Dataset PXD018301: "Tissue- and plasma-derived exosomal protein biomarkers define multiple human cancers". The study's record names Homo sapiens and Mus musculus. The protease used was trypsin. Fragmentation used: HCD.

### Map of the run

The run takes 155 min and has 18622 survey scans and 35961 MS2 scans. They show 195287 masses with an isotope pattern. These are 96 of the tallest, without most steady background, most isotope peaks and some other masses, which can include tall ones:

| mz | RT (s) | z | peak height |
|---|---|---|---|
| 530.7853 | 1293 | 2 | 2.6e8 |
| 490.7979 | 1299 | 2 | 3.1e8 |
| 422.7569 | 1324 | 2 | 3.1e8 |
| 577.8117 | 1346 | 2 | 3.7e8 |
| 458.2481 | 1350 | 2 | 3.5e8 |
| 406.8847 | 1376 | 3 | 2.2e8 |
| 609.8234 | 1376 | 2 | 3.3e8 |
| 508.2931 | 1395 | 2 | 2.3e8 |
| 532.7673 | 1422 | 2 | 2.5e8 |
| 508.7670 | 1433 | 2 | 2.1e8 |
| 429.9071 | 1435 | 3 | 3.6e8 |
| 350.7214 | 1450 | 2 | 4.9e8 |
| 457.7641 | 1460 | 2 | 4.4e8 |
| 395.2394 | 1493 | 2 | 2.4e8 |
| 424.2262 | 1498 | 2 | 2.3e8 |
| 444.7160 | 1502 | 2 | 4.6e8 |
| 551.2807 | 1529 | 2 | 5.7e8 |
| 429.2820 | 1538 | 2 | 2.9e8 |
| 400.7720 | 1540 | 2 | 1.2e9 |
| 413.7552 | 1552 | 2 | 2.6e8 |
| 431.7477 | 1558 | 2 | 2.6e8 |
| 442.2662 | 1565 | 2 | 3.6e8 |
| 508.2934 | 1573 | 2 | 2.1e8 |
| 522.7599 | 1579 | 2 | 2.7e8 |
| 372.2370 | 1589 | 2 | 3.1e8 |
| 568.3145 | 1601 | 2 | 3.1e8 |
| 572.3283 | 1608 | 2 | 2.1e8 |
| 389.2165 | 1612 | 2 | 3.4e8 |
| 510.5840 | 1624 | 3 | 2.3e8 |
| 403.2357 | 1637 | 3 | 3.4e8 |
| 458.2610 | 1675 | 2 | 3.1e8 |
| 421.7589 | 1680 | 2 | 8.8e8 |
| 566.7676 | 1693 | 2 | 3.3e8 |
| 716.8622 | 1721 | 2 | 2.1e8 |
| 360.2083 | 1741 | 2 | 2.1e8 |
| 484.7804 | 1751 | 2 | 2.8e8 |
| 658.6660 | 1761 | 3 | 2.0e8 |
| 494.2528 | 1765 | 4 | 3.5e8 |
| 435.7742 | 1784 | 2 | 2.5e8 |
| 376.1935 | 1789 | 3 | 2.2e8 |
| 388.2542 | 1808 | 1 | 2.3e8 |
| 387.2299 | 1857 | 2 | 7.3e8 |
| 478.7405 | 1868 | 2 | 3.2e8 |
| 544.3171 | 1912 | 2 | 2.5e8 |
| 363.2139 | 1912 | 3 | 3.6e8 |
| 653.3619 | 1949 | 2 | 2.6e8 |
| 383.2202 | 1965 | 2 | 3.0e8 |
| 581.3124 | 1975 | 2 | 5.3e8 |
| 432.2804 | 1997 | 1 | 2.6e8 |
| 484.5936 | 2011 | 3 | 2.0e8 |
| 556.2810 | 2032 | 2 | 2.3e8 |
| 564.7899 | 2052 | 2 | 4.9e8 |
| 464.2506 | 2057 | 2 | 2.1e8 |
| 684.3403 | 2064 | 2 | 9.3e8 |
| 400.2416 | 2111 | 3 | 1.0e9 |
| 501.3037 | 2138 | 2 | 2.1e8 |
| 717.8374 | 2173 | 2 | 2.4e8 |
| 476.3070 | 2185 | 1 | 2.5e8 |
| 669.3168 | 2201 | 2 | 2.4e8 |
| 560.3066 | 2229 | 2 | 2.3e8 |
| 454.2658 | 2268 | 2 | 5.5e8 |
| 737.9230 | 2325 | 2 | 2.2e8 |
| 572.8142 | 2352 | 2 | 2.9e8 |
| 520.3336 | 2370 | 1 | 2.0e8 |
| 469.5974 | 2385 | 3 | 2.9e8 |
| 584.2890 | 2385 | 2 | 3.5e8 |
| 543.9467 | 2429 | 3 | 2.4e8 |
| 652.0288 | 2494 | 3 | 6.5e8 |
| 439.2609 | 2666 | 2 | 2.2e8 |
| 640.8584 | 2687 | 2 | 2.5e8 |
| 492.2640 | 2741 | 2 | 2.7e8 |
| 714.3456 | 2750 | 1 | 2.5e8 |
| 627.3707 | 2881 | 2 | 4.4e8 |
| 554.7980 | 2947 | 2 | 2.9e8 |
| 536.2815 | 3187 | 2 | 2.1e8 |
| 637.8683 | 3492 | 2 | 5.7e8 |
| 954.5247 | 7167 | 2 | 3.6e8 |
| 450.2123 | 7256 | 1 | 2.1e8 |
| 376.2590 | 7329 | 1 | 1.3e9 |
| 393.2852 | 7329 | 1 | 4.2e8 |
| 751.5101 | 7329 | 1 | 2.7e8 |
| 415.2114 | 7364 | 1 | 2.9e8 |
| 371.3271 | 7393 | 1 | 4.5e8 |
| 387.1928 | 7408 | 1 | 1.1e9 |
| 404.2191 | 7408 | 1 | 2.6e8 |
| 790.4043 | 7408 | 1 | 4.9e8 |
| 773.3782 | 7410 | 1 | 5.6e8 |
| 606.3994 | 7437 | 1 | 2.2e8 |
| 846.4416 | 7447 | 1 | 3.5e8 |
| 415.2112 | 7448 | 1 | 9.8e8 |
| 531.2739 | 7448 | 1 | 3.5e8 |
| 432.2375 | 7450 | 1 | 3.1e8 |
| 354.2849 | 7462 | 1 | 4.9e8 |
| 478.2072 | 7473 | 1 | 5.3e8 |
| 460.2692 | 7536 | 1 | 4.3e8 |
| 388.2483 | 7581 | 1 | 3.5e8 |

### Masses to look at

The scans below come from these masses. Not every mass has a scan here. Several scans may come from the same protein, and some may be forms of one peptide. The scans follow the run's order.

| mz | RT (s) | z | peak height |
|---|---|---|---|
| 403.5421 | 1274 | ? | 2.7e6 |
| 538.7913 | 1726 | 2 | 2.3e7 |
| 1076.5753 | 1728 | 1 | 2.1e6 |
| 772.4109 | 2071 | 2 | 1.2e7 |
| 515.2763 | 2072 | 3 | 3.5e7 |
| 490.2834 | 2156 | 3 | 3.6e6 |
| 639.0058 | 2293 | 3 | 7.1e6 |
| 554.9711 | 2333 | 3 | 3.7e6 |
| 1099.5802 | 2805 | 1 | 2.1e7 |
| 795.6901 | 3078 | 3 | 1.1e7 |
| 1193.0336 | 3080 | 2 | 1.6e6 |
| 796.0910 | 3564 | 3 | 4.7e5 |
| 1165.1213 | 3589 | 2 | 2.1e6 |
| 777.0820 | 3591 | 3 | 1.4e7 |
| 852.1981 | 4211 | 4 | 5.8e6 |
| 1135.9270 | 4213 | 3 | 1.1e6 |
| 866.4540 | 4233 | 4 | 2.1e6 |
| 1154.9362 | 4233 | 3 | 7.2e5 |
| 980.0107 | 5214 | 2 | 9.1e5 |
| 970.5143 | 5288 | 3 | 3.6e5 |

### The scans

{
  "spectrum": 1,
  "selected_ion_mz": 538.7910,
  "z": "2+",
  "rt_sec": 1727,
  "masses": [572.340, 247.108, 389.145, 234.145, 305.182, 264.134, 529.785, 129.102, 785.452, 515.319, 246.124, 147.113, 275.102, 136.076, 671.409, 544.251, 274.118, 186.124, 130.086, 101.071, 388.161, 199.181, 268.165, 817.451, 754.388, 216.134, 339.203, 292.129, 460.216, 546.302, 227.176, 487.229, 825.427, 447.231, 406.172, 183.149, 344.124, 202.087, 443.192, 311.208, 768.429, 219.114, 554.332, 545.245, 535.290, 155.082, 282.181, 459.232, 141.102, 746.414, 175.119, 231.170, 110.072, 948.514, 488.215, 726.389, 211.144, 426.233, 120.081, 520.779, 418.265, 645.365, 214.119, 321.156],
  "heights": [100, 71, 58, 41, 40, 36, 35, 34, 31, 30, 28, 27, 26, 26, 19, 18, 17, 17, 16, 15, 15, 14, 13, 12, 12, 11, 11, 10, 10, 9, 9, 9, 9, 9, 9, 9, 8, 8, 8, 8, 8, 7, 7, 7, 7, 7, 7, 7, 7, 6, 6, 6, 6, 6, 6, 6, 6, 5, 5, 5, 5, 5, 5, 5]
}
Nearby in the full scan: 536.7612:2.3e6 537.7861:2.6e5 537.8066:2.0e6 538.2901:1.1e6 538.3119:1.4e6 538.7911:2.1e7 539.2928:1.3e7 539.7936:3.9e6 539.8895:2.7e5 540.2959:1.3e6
Matched peaks: 147.113 = y1, 234.145 = y2, 305.182 = y3, 418.265 = y4, 515.319 = y5, 572.340 = y6, 671.409 = y7, 785.452 = y8, 948.514 = y9, 292.129 = b2, 406.172 = b3, 129.102 = y1-H2O, 130.086 = y1-NH3, 216.134 = y2-H2O, 554.332 = y6-H2O, 768.429 = y8-NH3, 274.118 = b2-H2O, 275.102 = b2-NH3, 388.161 = b3-H2O, 389.145 = b3-NH3, 487.229 = b4-H2O, 488.215 = b4-NH3, 544.251 = b5-H2O, 754.388 = b7-H2O, 825.427 = b8-H2O, 101.071 = a1, 264.134 = a2, 529.785 = precursor-H2O²⁺, 155.082 = GP internal, 183.149 = PL-CO internal, 186.124 = NV-CO internal, 211.144 = PL internal, 214.119 = NV internal, 268.165 = GPL internal, 282.181 = PLA internal, 339.203 = GPLA internal, 136.076 = immonium Y
Candidates: {"QYNVGPLASK": "almost certain"}
Source protein: Fibronectin (Fn1, P11276)

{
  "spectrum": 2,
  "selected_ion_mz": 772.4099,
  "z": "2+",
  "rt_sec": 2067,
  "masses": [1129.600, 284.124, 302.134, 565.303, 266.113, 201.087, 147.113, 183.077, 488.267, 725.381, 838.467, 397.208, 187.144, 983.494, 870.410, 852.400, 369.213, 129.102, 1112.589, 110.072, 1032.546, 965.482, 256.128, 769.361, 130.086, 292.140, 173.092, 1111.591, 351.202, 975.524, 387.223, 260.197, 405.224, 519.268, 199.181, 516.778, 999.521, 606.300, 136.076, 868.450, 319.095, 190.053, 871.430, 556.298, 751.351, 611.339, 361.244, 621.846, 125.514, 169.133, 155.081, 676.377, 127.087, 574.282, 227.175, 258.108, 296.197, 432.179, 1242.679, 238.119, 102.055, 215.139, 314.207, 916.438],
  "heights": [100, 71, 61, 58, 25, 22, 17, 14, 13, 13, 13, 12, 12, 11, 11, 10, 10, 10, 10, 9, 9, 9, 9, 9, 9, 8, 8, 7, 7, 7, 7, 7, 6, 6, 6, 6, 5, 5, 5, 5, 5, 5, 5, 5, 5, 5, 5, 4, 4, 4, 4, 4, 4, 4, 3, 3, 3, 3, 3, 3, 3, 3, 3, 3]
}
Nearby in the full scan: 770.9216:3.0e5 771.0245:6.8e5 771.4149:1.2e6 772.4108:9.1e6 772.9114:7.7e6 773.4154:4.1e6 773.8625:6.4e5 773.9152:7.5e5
Matched peaks: 147.113 = y1, 260.197 = y2, 361.244 = y3, 611.339 = y5, 725.381 = y6, 838.467 = y7, 975.524 = y8, 488.267 = y8²⁺, 1032.546 = y9, 516.778 = y9²⁺, 1129.600 = y10, 565.303 = y10²⁺, 1242.679 = y11, 621.846 = y11²⁺, 201.087 = b2, 302.134 = b3, 129.102 = y1-H2O, 130.086 = y1-NH3, 1111.591 = y10-H2O, 556.298 = y10-H2O²⁺, 183.077 = b2-H2O, 284.124 = b3-H2O, 397.208 = b4-H2O, 102.055 = a1, 173.092 = a2, 127.087 = PG-CO internal, 155.081 = PG internal, 187.144 = TI-CO internal, 215.139 = TI internal, 292.140 = PGH internal, 369.213 = TIPG internal, 405.224 = IPGH internal, 519.268 = PGHLN internal, 606.300 = PGHLNS internal, 110.072 = immonium H, 136.076 = immonium Y, 1112.589 = y10-H2O+i
Candidates: {"EATIPGHLNSYTIK": "almost certain"}
Source protein: Fibronectin (Fn1, P11276)

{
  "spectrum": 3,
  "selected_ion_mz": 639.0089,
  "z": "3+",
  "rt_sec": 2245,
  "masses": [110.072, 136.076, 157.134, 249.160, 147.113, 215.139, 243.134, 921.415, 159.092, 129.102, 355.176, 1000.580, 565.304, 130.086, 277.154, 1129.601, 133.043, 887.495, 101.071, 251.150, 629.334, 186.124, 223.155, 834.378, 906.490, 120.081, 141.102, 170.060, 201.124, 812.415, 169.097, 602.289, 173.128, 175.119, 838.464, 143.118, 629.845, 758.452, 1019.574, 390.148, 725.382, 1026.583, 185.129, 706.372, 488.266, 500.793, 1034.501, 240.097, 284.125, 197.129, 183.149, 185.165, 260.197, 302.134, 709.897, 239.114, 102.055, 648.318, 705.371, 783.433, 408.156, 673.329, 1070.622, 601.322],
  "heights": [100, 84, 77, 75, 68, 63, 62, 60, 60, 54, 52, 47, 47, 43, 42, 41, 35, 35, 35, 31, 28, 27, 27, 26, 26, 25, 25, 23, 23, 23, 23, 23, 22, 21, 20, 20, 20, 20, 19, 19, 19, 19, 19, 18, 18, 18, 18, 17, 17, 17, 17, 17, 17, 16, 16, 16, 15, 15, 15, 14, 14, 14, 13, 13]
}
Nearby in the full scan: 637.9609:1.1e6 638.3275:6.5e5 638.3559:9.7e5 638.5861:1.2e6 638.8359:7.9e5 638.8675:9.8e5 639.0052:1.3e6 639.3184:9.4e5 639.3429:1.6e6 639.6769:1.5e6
Matched peaks: 147.113 = y1, 260.197 = y2, 725.382 = y6, 838.464 = y7, 488.266 = y8²⁺, 1129.601 = y10, 565.304 = y10²⁺, 673.329 = b5, 129.102 = y1-H2O, 130.086 = y1-NH3, 355.176 = b2-NH3, 284.125 = EAT-H2O internal, 302.134 = EAT internal, 102.055 = immonium E, 110.072 = immonium H, 136.076 = immonium Y, 159.092 = immonium W
Candidates: {"[+57.0215]-WKEATIPGHLNSYTIK": "less likely", "WK[+57.0215]EATIPGHLNSYTIK": "less likely"}
Source protein: Fibronectin (Fn1, P11276), if the peptide is right

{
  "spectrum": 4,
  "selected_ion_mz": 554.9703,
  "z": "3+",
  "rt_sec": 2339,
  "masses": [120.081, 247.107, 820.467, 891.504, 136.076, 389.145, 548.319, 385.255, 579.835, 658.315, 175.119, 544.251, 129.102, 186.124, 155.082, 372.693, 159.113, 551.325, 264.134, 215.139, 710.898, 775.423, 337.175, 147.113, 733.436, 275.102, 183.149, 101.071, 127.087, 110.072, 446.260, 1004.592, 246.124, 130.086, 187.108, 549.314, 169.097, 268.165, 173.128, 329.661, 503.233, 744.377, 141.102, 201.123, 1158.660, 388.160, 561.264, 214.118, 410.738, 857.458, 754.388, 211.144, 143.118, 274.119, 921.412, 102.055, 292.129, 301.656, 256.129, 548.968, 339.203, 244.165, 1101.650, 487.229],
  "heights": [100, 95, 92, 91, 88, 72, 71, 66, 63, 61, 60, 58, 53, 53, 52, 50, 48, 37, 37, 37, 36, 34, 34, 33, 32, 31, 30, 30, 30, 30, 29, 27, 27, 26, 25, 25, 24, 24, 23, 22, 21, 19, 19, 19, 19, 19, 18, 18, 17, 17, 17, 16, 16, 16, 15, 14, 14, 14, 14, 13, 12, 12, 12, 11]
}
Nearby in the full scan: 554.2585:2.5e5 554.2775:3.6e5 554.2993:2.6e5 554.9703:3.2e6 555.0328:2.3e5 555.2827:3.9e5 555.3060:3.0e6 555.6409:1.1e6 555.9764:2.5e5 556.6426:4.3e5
Against scan 1, this peptide measures about 586.32 Da heavier. Recurring here: scan 1's b2. Moved by the same mass: scan 1's y1 to 733.436 (y5 here), y2 to 820.467 (y6 here), y3 to 891.504 (y7 here), y4 to 1004.592 (y8 here), y5 to 1101.650 (y9 here).
Matched peaks: 175.119 = y1, 385.255 = y3, 548.319 = y4, 733.436 = y5, 820.467 = y6, 410.738 = y6²⁺, 891.504 = y7, 446.260 = y7²⁺, 1004.592 = y8, 1101.650 = y9, 551.325 = y9²⁺, 1158.660 = y10, 579.835 = y10²⁺, 292.129 = b2, 274.119 = b2-H2O, 275.102 = b2-NH3, 388.160 = b3-H2O, 389.145 = b3-NH3, 487.229 = b4-H2O, 544.251 = b5-H2O, 754.388 = b7-H2O, 101.071 = a1, 264.134 = a2, 548.968 = precursor-H2O³⁺, 127.087 = GP-CO internal, 155.082 = GP internal, 183.149 = PL-CO internal, 186.124 = NV-CO internal, 211.144 = PL internal, 214.118 = NV internal, 268.165 = GPL internal, 339.203 = GPLA internal, 136.076 = immonium Y
Candidates: {"QYNVGPLASK[+57.0215]YPLR": "highly likely"}
Source protein: Fibronectin (Fn1, P11276)

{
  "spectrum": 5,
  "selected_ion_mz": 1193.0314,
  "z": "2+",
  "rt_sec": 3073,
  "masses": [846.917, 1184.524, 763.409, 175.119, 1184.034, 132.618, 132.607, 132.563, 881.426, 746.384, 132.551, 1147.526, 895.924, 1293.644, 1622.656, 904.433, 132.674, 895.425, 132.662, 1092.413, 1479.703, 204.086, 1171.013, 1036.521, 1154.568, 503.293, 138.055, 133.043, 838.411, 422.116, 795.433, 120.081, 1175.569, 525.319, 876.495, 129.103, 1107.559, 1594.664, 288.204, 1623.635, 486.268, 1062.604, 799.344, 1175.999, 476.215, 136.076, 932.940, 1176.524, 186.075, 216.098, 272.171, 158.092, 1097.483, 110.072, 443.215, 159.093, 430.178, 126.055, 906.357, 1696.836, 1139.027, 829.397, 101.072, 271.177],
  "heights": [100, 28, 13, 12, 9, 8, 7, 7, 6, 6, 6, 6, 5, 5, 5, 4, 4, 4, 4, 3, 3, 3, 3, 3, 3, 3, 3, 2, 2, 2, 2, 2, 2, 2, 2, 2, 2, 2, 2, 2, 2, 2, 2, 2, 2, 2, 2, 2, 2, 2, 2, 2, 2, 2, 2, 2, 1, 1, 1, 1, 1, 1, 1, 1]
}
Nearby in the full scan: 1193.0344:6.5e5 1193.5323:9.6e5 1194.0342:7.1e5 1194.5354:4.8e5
Matched peaks: 175.119 = y1, 288.204 = y2, 503.293 = y4, 763.409 = y6, 876.495 = y7, 1036.521 = y8, 1107.559 = y9, 1293.644 = y10, 1479.703 = y12, 846.917 = y14²⁺, 904.433 = y15²⁺, 932.940 = y16²⁺, 422.116 = b3, 906.357 = b8, 1092.413 = b10, 1622.656 = b14, 158.092 = y1-NH3, 271.177 = y2-NH3, 486.268 = y4-NH3, 746.384 = y6-NH3, 838.411 = y14-NH3²⁺, 895.425 = y15-H2O²⁺, 895.924 = y15-NH3²⁺, 133.043 = a1, 1594.664 = a14, 1184.034 = precursor-H2O²⁺, 1184.524 = precursor-NH3²⁺, 216.098 = SQ internal, 476.215 = PYSQ internal, 101.072 = immonium Q, 136.076 = immonium Y, 159.093 = immonium W
Candidates: {"C[+57.0215]TC[+57.0215]VGN[+0.9840]GRGEWAC[+57.0215]IPYSQLR": "almost certain"}
Source protein: Fibronectin (Fn1, P11276)

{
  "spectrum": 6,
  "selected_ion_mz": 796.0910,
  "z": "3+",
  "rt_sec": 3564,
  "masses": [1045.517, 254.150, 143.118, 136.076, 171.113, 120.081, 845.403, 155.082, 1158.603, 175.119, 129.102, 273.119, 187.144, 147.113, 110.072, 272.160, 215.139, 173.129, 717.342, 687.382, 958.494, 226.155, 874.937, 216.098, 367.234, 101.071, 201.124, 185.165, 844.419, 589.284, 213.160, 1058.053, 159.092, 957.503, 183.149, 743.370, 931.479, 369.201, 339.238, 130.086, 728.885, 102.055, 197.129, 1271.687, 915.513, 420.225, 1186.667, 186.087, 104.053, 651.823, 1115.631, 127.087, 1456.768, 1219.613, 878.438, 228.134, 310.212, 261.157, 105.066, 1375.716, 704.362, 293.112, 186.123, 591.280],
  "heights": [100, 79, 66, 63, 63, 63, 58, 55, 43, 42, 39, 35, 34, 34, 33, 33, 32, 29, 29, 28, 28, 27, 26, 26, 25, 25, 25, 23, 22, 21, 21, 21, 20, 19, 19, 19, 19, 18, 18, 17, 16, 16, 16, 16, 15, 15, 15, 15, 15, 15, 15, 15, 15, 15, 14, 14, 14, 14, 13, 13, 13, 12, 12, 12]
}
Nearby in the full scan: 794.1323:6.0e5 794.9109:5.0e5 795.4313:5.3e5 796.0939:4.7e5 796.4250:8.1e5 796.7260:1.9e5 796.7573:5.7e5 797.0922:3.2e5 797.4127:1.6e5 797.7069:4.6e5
Matched peaks: 175.119 = y1, 369.201 = y2, 589.284 = y4, 717.342 = y5, 845.403 = y6, 958.494 = y7, 1045.517 = y8, 1158.603 = y9, 1271.687 = y10, 1456.768 = y12, 728.885 = y12²⁺, 874.937 = y14²⁺, 931.479 = y15²⁺, 1058.053 = y18²⁺, 171.113 = b2, 272.160 = b3, 254.150 = b3-H2O, 143.118 = a2, 127.087 = PG-CO internal, 155.082 = PG internal, 173.129 = IS-CO internal, 185.165 = VI-CO internal, 186.087 = GQ internal, 187.144 = LT-CO internal, 197.129 = LT-H2O internal, 201.124 = IS internal, 213.160 = VI internal, 215.139 = LT internal, 293.112 = YE internal, 367.234 = PGVI internal, 101.071 = immonium Q, 102.055 = immonium E, 110.072 = immonium H, 136.076 = immonium Y
Candidates: {"GLTPGVIYEGQLISIQQYGH[+57.0215]R": "more likely than not"}
Source protein: Fibronectin (Fn1, P11276), if the peptide is right

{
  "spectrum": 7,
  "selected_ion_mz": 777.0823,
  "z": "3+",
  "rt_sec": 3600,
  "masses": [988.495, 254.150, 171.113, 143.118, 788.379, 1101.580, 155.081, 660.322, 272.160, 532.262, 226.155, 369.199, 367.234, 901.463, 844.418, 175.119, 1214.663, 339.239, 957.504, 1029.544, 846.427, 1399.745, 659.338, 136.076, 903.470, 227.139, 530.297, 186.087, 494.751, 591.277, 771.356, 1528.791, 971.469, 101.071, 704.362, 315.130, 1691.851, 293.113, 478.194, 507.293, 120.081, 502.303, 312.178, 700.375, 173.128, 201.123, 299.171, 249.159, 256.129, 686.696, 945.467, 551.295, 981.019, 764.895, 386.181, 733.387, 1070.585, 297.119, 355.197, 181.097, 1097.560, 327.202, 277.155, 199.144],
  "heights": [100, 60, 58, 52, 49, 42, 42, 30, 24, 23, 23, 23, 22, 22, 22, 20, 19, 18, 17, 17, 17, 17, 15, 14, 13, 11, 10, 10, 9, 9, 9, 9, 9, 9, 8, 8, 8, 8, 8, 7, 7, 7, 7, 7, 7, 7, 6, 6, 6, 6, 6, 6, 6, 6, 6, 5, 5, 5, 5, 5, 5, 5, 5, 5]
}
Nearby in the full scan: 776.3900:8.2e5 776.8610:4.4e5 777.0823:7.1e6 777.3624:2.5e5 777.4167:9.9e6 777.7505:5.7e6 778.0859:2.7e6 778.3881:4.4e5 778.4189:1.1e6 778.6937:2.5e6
Matched peaks: 175.119 = y1, 312.178 = y2, 369.199 = y3, 532.262 = y4, 660.322 = y5, 788.379 = y6, 901.463 = y7, 988.495 = y8, 494.751 = y8²⁺, 1101.580 = y9, 551.295 = y9²⁺, 1214.663 = y10, 1399.745 = y12, 700.375 = y12²⁺, 1528.791 = y13, 764.895 = y13²⁺, 1691.851 = y14, 846.427 = y14²⁺, 981.019 = y17²⁺, 1029.544 = y18²⁺, 686.696 = y18³⁺, 171.113 = b2, 272.160 = b3, 771.356 = y6-NH3, 386.181 = y6-NH3²⁺, 971.469 = y8-NH3, 254.150 = b3-H2O, 507.293 = b6-H2O, 1097.560 = b11-H2O, 143.118 = a2, 155.081 = PG internal, 173.128 = IS-CO internal, 186.087 = GQ internal, 201.123 = IS internal, 249.159 = IY-CO internal, 256.129 = TPG internal, 277.155 = IY internal, 293.113 = YE internal, 297.119 = EGQ-H2O internal, 299.171 = GQL internal, 315.130 = EGQ internal, 355.197 = TPGV internal, 367.234 = PGVI internal, 478.194 = YEGQ internal, 530.297 = PGVIY internal, 659.338 = PGVIYE internal, 101.071 = immonium Q, 136.076 = immonium Y
Candidates: {"GLTPGVIYEGQLISIQQYGHR": "almost certain"}
Source protein: Fibronectin (Fn1, P11276)

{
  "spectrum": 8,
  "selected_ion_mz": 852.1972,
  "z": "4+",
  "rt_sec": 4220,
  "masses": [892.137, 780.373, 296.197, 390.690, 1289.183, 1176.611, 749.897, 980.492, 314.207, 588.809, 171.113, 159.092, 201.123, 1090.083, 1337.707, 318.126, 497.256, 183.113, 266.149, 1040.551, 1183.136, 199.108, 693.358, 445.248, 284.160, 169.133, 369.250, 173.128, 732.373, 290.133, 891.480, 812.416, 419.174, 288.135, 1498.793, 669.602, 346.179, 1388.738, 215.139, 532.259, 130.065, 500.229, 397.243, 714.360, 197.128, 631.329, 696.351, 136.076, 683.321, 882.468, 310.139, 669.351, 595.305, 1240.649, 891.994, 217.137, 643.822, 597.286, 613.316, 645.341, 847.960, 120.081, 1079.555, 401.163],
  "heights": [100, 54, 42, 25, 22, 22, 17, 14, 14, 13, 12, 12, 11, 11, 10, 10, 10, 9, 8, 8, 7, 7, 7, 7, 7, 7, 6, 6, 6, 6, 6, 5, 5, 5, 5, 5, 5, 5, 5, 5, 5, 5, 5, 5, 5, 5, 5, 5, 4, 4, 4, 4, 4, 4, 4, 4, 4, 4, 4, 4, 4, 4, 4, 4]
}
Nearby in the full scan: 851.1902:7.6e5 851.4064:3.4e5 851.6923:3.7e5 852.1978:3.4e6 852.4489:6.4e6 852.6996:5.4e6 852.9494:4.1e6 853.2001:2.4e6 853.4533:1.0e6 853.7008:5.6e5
Matched peaks: 497.256 = y4, 683.321 = y6, 780.373 = y7, 390.690 = y7²⁺, 980.492 = y9, 1079.555 = y10, 1176.611 = y11, 588.809 = y11²⁺, 1040.551 = y19²⁺, 1090.083 = y20²⁺, 1183.136 = y22²⁺, 1240.649 = y23²⁺, 1289.183 = y24²⁺, 1337.707 = y25²⁺, 892.137 = y25³⁺, 201.123 = b2, 314.207 = b3, 445.248 = b4, 631.329 = b5, 732.373 = b6, 183.113 = b2-H2O, 296.197 = b3-H2O, 613.316 = b5-H2O, 714.360 = b6-H2O, 173.128 = a2, 169.133 = PV-CO internal, 171.113 = TP-CO internal, 197.128 = PV internal, 199.108 = TP internal, 215.139 = TI internal, 266.149 = PVS-H2O internal, 284.160 = PVS internal, 288.135 = WT internal, 290.133 = MW-CO internal, 310.139 = PPD internal, 318.126 = MW internal, 346.179 = TIM internal, 397.243 = LPVS internal, 401.163 = MWT-H2O internal, 419.174 = MWT internal, 532.259 = TIMW internal, 595.305 = PPDSVV internal, 136.076 = immonium Y, 159.092 = immonium W
Candidates: {"VTIMWTPPDSVVSGYRVEVLPVSLPGEHGQR": "almost certain"}
Source protein: Fibronectin (Fn1, P11276)

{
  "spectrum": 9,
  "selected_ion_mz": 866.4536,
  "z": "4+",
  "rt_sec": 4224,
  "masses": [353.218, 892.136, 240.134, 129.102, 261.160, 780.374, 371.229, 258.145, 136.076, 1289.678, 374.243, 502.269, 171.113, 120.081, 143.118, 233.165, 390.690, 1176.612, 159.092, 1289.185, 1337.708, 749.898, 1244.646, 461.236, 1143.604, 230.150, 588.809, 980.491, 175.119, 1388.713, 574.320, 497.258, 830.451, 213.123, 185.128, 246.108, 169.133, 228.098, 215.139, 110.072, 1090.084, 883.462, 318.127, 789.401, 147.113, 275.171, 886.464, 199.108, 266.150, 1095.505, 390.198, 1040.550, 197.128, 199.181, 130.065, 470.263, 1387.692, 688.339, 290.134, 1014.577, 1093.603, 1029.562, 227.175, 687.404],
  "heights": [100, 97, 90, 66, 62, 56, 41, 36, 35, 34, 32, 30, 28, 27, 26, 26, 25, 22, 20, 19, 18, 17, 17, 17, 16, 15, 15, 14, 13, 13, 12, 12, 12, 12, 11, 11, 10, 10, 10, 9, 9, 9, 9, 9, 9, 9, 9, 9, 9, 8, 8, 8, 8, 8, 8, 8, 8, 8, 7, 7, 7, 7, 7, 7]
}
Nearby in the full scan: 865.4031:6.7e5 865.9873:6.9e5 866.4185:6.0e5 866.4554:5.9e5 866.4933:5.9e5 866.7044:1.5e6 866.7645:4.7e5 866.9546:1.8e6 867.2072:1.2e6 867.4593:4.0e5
Matched peaks: 175.119 = y1, 497.258 = y4, 780.374 = y7, 390.690 = y7²⁺, 980.491 = y9, 1176.612 = y11, 588.809 = y11²⁺, 1040.550 = y19²⁺, 1090.084 = y20²⁺, 1289.185 = y24²⁺, 1337.708 = y25²⁺, 892.136 = y25³⁺, 258.145 = b2, 371.229 = b3, 502.269 = b4, 789.401 = b6, 240.134 = b2-H2O, 353.218 = b3-H2O, 129.102 = a1, 230.150 = a2, 169.133 = PV-CO internal, 171.113 = TP-CO internal, 197.128 = PV internal, 199.108 = TP internal, 215.139 = TI internal, 290.134 = MW-CO internal, 318.127 = MW internal, 110.072 = immonium H, 136.076 = immonium Y, 159.092 = immonium W, 1289.678 = y24²⁺+i
Candidates: {"[+57.0215]-VTIMWTPPDSVVSGYRVEVLPVSLPGEHGQR": "about even"}
Source protein: Fibronectin (Fn1, P11276), if the peptide is right

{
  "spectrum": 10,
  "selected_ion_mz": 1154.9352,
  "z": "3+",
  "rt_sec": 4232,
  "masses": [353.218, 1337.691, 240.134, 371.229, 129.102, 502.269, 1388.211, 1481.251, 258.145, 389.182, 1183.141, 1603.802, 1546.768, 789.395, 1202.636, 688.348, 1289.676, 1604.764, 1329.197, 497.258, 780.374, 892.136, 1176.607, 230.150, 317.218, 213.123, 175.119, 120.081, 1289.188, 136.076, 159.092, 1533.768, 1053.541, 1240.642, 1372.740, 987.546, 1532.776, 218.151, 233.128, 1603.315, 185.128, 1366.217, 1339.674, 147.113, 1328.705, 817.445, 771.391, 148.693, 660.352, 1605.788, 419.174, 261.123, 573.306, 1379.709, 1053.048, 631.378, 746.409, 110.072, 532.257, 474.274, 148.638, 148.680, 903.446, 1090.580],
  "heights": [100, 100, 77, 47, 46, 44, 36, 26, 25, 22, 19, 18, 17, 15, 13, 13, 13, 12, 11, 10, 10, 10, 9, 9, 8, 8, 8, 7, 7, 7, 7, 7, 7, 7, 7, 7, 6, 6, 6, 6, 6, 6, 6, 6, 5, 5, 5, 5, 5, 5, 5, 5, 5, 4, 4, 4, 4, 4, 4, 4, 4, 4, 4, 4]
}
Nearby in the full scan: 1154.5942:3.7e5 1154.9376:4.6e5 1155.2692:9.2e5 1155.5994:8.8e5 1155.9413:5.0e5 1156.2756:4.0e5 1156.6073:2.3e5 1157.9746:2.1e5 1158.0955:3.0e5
Matched peaks: 175.119 = y1, 497.258 = y4, 780.374 = y7, 1176.607 = y11, 1289.676 = y12, 1183.141 = y22²⁺, 1240.642 = y23²⁺, 1289.188 = y24²⁺, 1337.691 = y25²⁺, 1388.211 = y26²⁺, 1481.251 = y27²⁺, 1546.768 = y28²⁺, 1603.315 = y29²⁺, 258.145 = b2, 371.229 = b3, 502.269 = b4, 688.348 = b5, 789.395 = b6, 1328.705 = y25-H2O²⁺, 1329.197 = y25-NH3²⁺, 1379.709 = y26-NH3²⁺, 240.134 = b2-H2O, 353.218 = b3-H2O, 771.391 = b6-H2O, 129.102 = a1, 230.150 = a2, 474.274 = a4, 660.352 = a5, 419.174 = MWT internal, 532.257 = TIMW internal, 110.072 = immonium H, 136.076 = immonium Y, 159.092 = immonium W
Candidates: {"[+57.0215]-VTIMWTPPDSVVSGYRVEVLPVSLPGEHGQR": "about even"}
Source protein: Fibronectin (Fn1, P11276), if the peptide is right

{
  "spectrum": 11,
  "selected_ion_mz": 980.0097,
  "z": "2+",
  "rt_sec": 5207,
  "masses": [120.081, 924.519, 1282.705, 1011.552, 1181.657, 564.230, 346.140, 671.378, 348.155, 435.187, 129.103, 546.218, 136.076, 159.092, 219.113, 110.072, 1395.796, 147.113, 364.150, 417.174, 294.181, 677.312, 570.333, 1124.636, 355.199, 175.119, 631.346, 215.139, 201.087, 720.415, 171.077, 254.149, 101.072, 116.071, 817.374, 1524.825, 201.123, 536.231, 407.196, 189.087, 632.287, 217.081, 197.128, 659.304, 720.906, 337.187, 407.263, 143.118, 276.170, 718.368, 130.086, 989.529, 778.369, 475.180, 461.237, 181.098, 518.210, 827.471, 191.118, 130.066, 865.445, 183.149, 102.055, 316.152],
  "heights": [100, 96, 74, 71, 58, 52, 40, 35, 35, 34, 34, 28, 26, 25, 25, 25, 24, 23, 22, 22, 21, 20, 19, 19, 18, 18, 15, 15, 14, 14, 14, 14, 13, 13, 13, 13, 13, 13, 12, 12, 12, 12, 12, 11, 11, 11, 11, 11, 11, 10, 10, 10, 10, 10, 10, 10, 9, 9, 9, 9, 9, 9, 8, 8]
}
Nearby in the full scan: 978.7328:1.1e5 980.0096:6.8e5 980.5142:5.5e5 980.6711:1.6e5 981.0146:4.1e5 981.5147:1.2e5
Matched peaks: 147.113 = y1, 294.181 = y2, 407.263 = y3, 570.333 = y4, 671.378 = y5, 827.471 = y7, 924.519 = y8, 1011.552 = y9, 1124.636 = y10, 1181.657 = y11, 1282.705 = y12, 1395.796 = y13, 1524.825 = y14, 217.081 = b2, 364.150 = b3, 435.187 = b4, 564.230 = b5, 677.312 = b6, 778.369 = b7, 129.103 = y1-H2O, 130.086 = y1-NH3, 276.170 = y2-H2O, 346.140 = b3-H2O, 417.174 = b4-H2O, 546.218 = b5-H2O, 659.304 = b6-H2O, 817.374 = b8-H2O, 189.087 = a2, 191.118 = FA-CO internal, 197.128 = IT-H2O internal, 201.087 = AE internal, 201.123 = LS internal, 215.139 = IT internal, 219.113 = FA internal, 254.149 = PGV internal, 348.155 = FAE internal, 355.199 = GLSP internal, 461.237 = FAEI internal, 631.346 = PGVTYL internal, 102.055 = immonium E, 120.081 = immonium F, 136.076 = immonium Y
Candidates: {"N[+0.9840]TFAEITGLSPGVTYLFK": "almost certain"}
Source protein: Fibronectin (Fn1, P11276)

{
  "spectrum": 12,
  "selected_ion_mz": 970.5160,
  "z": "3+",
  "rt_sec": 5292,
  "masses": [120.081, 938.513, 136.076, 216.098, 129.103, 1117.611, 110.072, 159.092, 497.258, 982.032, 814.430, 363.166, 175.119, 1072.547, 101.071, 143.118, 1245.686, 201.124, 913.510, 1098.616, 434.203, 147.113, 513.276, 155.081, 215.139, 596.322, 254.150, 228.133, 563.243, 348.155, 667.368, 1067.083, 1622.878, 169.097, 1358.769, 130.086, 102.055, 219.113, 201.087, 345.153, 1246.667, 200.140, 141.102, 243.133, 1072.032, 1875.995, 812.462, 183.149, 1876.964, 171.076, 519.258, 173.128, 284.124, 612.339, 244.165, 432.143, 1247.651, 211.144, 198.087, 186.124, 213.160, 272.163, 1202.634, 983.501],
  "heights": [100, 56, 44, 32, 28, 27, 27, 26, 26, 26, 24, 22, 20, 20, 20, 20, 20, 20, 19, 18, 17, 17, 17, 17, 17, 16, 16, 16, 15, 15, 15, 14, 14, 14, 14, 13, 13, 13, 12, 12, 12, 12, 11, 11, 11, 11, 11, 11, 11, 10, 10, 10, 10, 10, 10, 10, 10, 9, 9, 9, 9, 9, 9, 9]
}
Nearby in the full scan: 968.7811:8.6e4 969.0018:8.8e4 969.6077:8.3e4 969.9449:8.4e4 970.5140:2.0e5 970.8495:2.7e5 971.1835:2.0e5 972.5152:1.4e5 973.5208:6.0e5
Matched peaks: 175.119 = y1, 497.258 = y4, 596.322 = y5, 667.368 = y6, 814.430 = y7, 913.510 = y8, 1098.616 = y9, 1245.686 = y10, 1358.769 = y11, 1622.878 = y13, 938.513 = y16²⁺, 982.032 = y17²⁺, 1067.083 = y19²⁺, 1117.611 = y20²⁺, 216.098 = b2, 363.166 = b3, 434.203 = b4, 563.243 = b5, 198.087 = b2-H2O, 345.153 = b3-H2O, 155.081 = PG internal, 173.128 = LS-CO internal, 201.087 = AE internal, 201.124 = LS internal, 215.139 = IT internal, 219.113 = FA internal, 243.133 = EI internal, 254.150 = PGV internal, 272.163 = ITG internal, 348.155 = FAE internal, 101.071 = immonium Q, 102.055 = immonium E, 110.072 = immonium H, 120.081 = immonium F, 136.076 = immonium Y
Candidates: {"NTFAEITGLSPGVTYLFK[+57.0215]VFAVHQGR": "highly likely"}
Source protein: Fibronectin (Fn1, P11276)

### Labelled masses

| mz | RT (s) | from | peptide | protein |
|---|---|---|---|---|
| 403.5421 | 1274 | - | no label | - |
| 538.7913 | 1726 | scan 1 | QYNVGPLASK | Fn1 |
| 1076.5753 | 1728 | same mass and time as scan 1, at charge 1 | QYNVGPLASK | Fn1 |
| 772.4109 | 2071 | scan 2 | EATIPGHLNSYTIK | Fn1 |
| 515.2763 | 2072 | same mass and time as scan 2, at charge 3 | EATIPGHLNSYTIK | Fn1 |
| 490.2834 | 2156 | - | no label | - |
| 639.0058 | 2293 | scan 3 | [+57.0215]-WKEATIPGHLNSYTIK (only a guess) | Fn1, if the peptide is right |
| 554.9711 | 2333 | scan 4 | QYNVGPLASK[+57.0215]YPLR | Fn1 |
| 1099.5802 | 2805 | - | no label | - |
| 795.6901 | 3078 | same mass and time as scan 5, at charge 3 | C[+57.0215]TC[+57.0215]VGN[+0.9840]GRGEWAC[+57.0215]IPYSQLR | Fn1 |
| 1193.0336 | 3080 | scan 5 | C[+57.0215]TC[+57.0215]VGN[+0.9840]GRGEWAC[+57.0215]IPYSQLR | Fn1 |
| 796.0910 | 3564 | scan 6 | GLTPGVIYEGQLISIQQYGH[+57.0215]R (uncertain) | Fn1, if the peptide is right |
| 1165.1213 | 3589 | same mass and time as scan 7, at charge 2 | GLTPGVIYEGQLISIQQYGHR | Fn1 |
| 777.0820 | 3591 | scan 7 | GLTPGVIYEGQLISIQQYGHR | Fn1 |
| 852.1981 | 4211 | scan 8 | VTIMWTPPDSVVSGYRVEVLPVSLPGEHGQR | Fn1 |
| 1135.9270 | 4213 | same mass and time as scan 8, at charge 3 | VTIMWTPPDSVVSGYRVEVLPVSLPGEHGQR | Fn1 |
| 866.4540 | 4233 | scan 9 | [+57.0215]-VTIMWTPPDSVVSGYRVEVLPVSLPGEHGQR (only a guess) | Fn1, if the peptide is right |
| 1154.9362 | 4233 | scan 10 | [+57.0215]-VTIMWTPPDSVVSGYRVEVLPVSLPGEHGQR (only a guess) | Fn1, if the peptide is right |
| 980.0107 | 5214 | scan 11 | N[+0.9840]TFAEITGLSPGVTYLFK | Fn1 |
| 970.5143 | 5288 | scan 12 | NTFAEITGLSPGVTYLFK[+57.0215]VFAVHQGR | Fn1 |

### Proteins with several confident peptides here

- Scans 1, 2, 4, 5, 7, 8, 11 and 12: 8 peptides of Fibronectin (Fn1, P11276). These scans cover residues 496-515, 656-690, 922-952, 958-983 and 1040-1053 of its 2477 residues. Scans 3, 6, 9 and 10 may belong here too.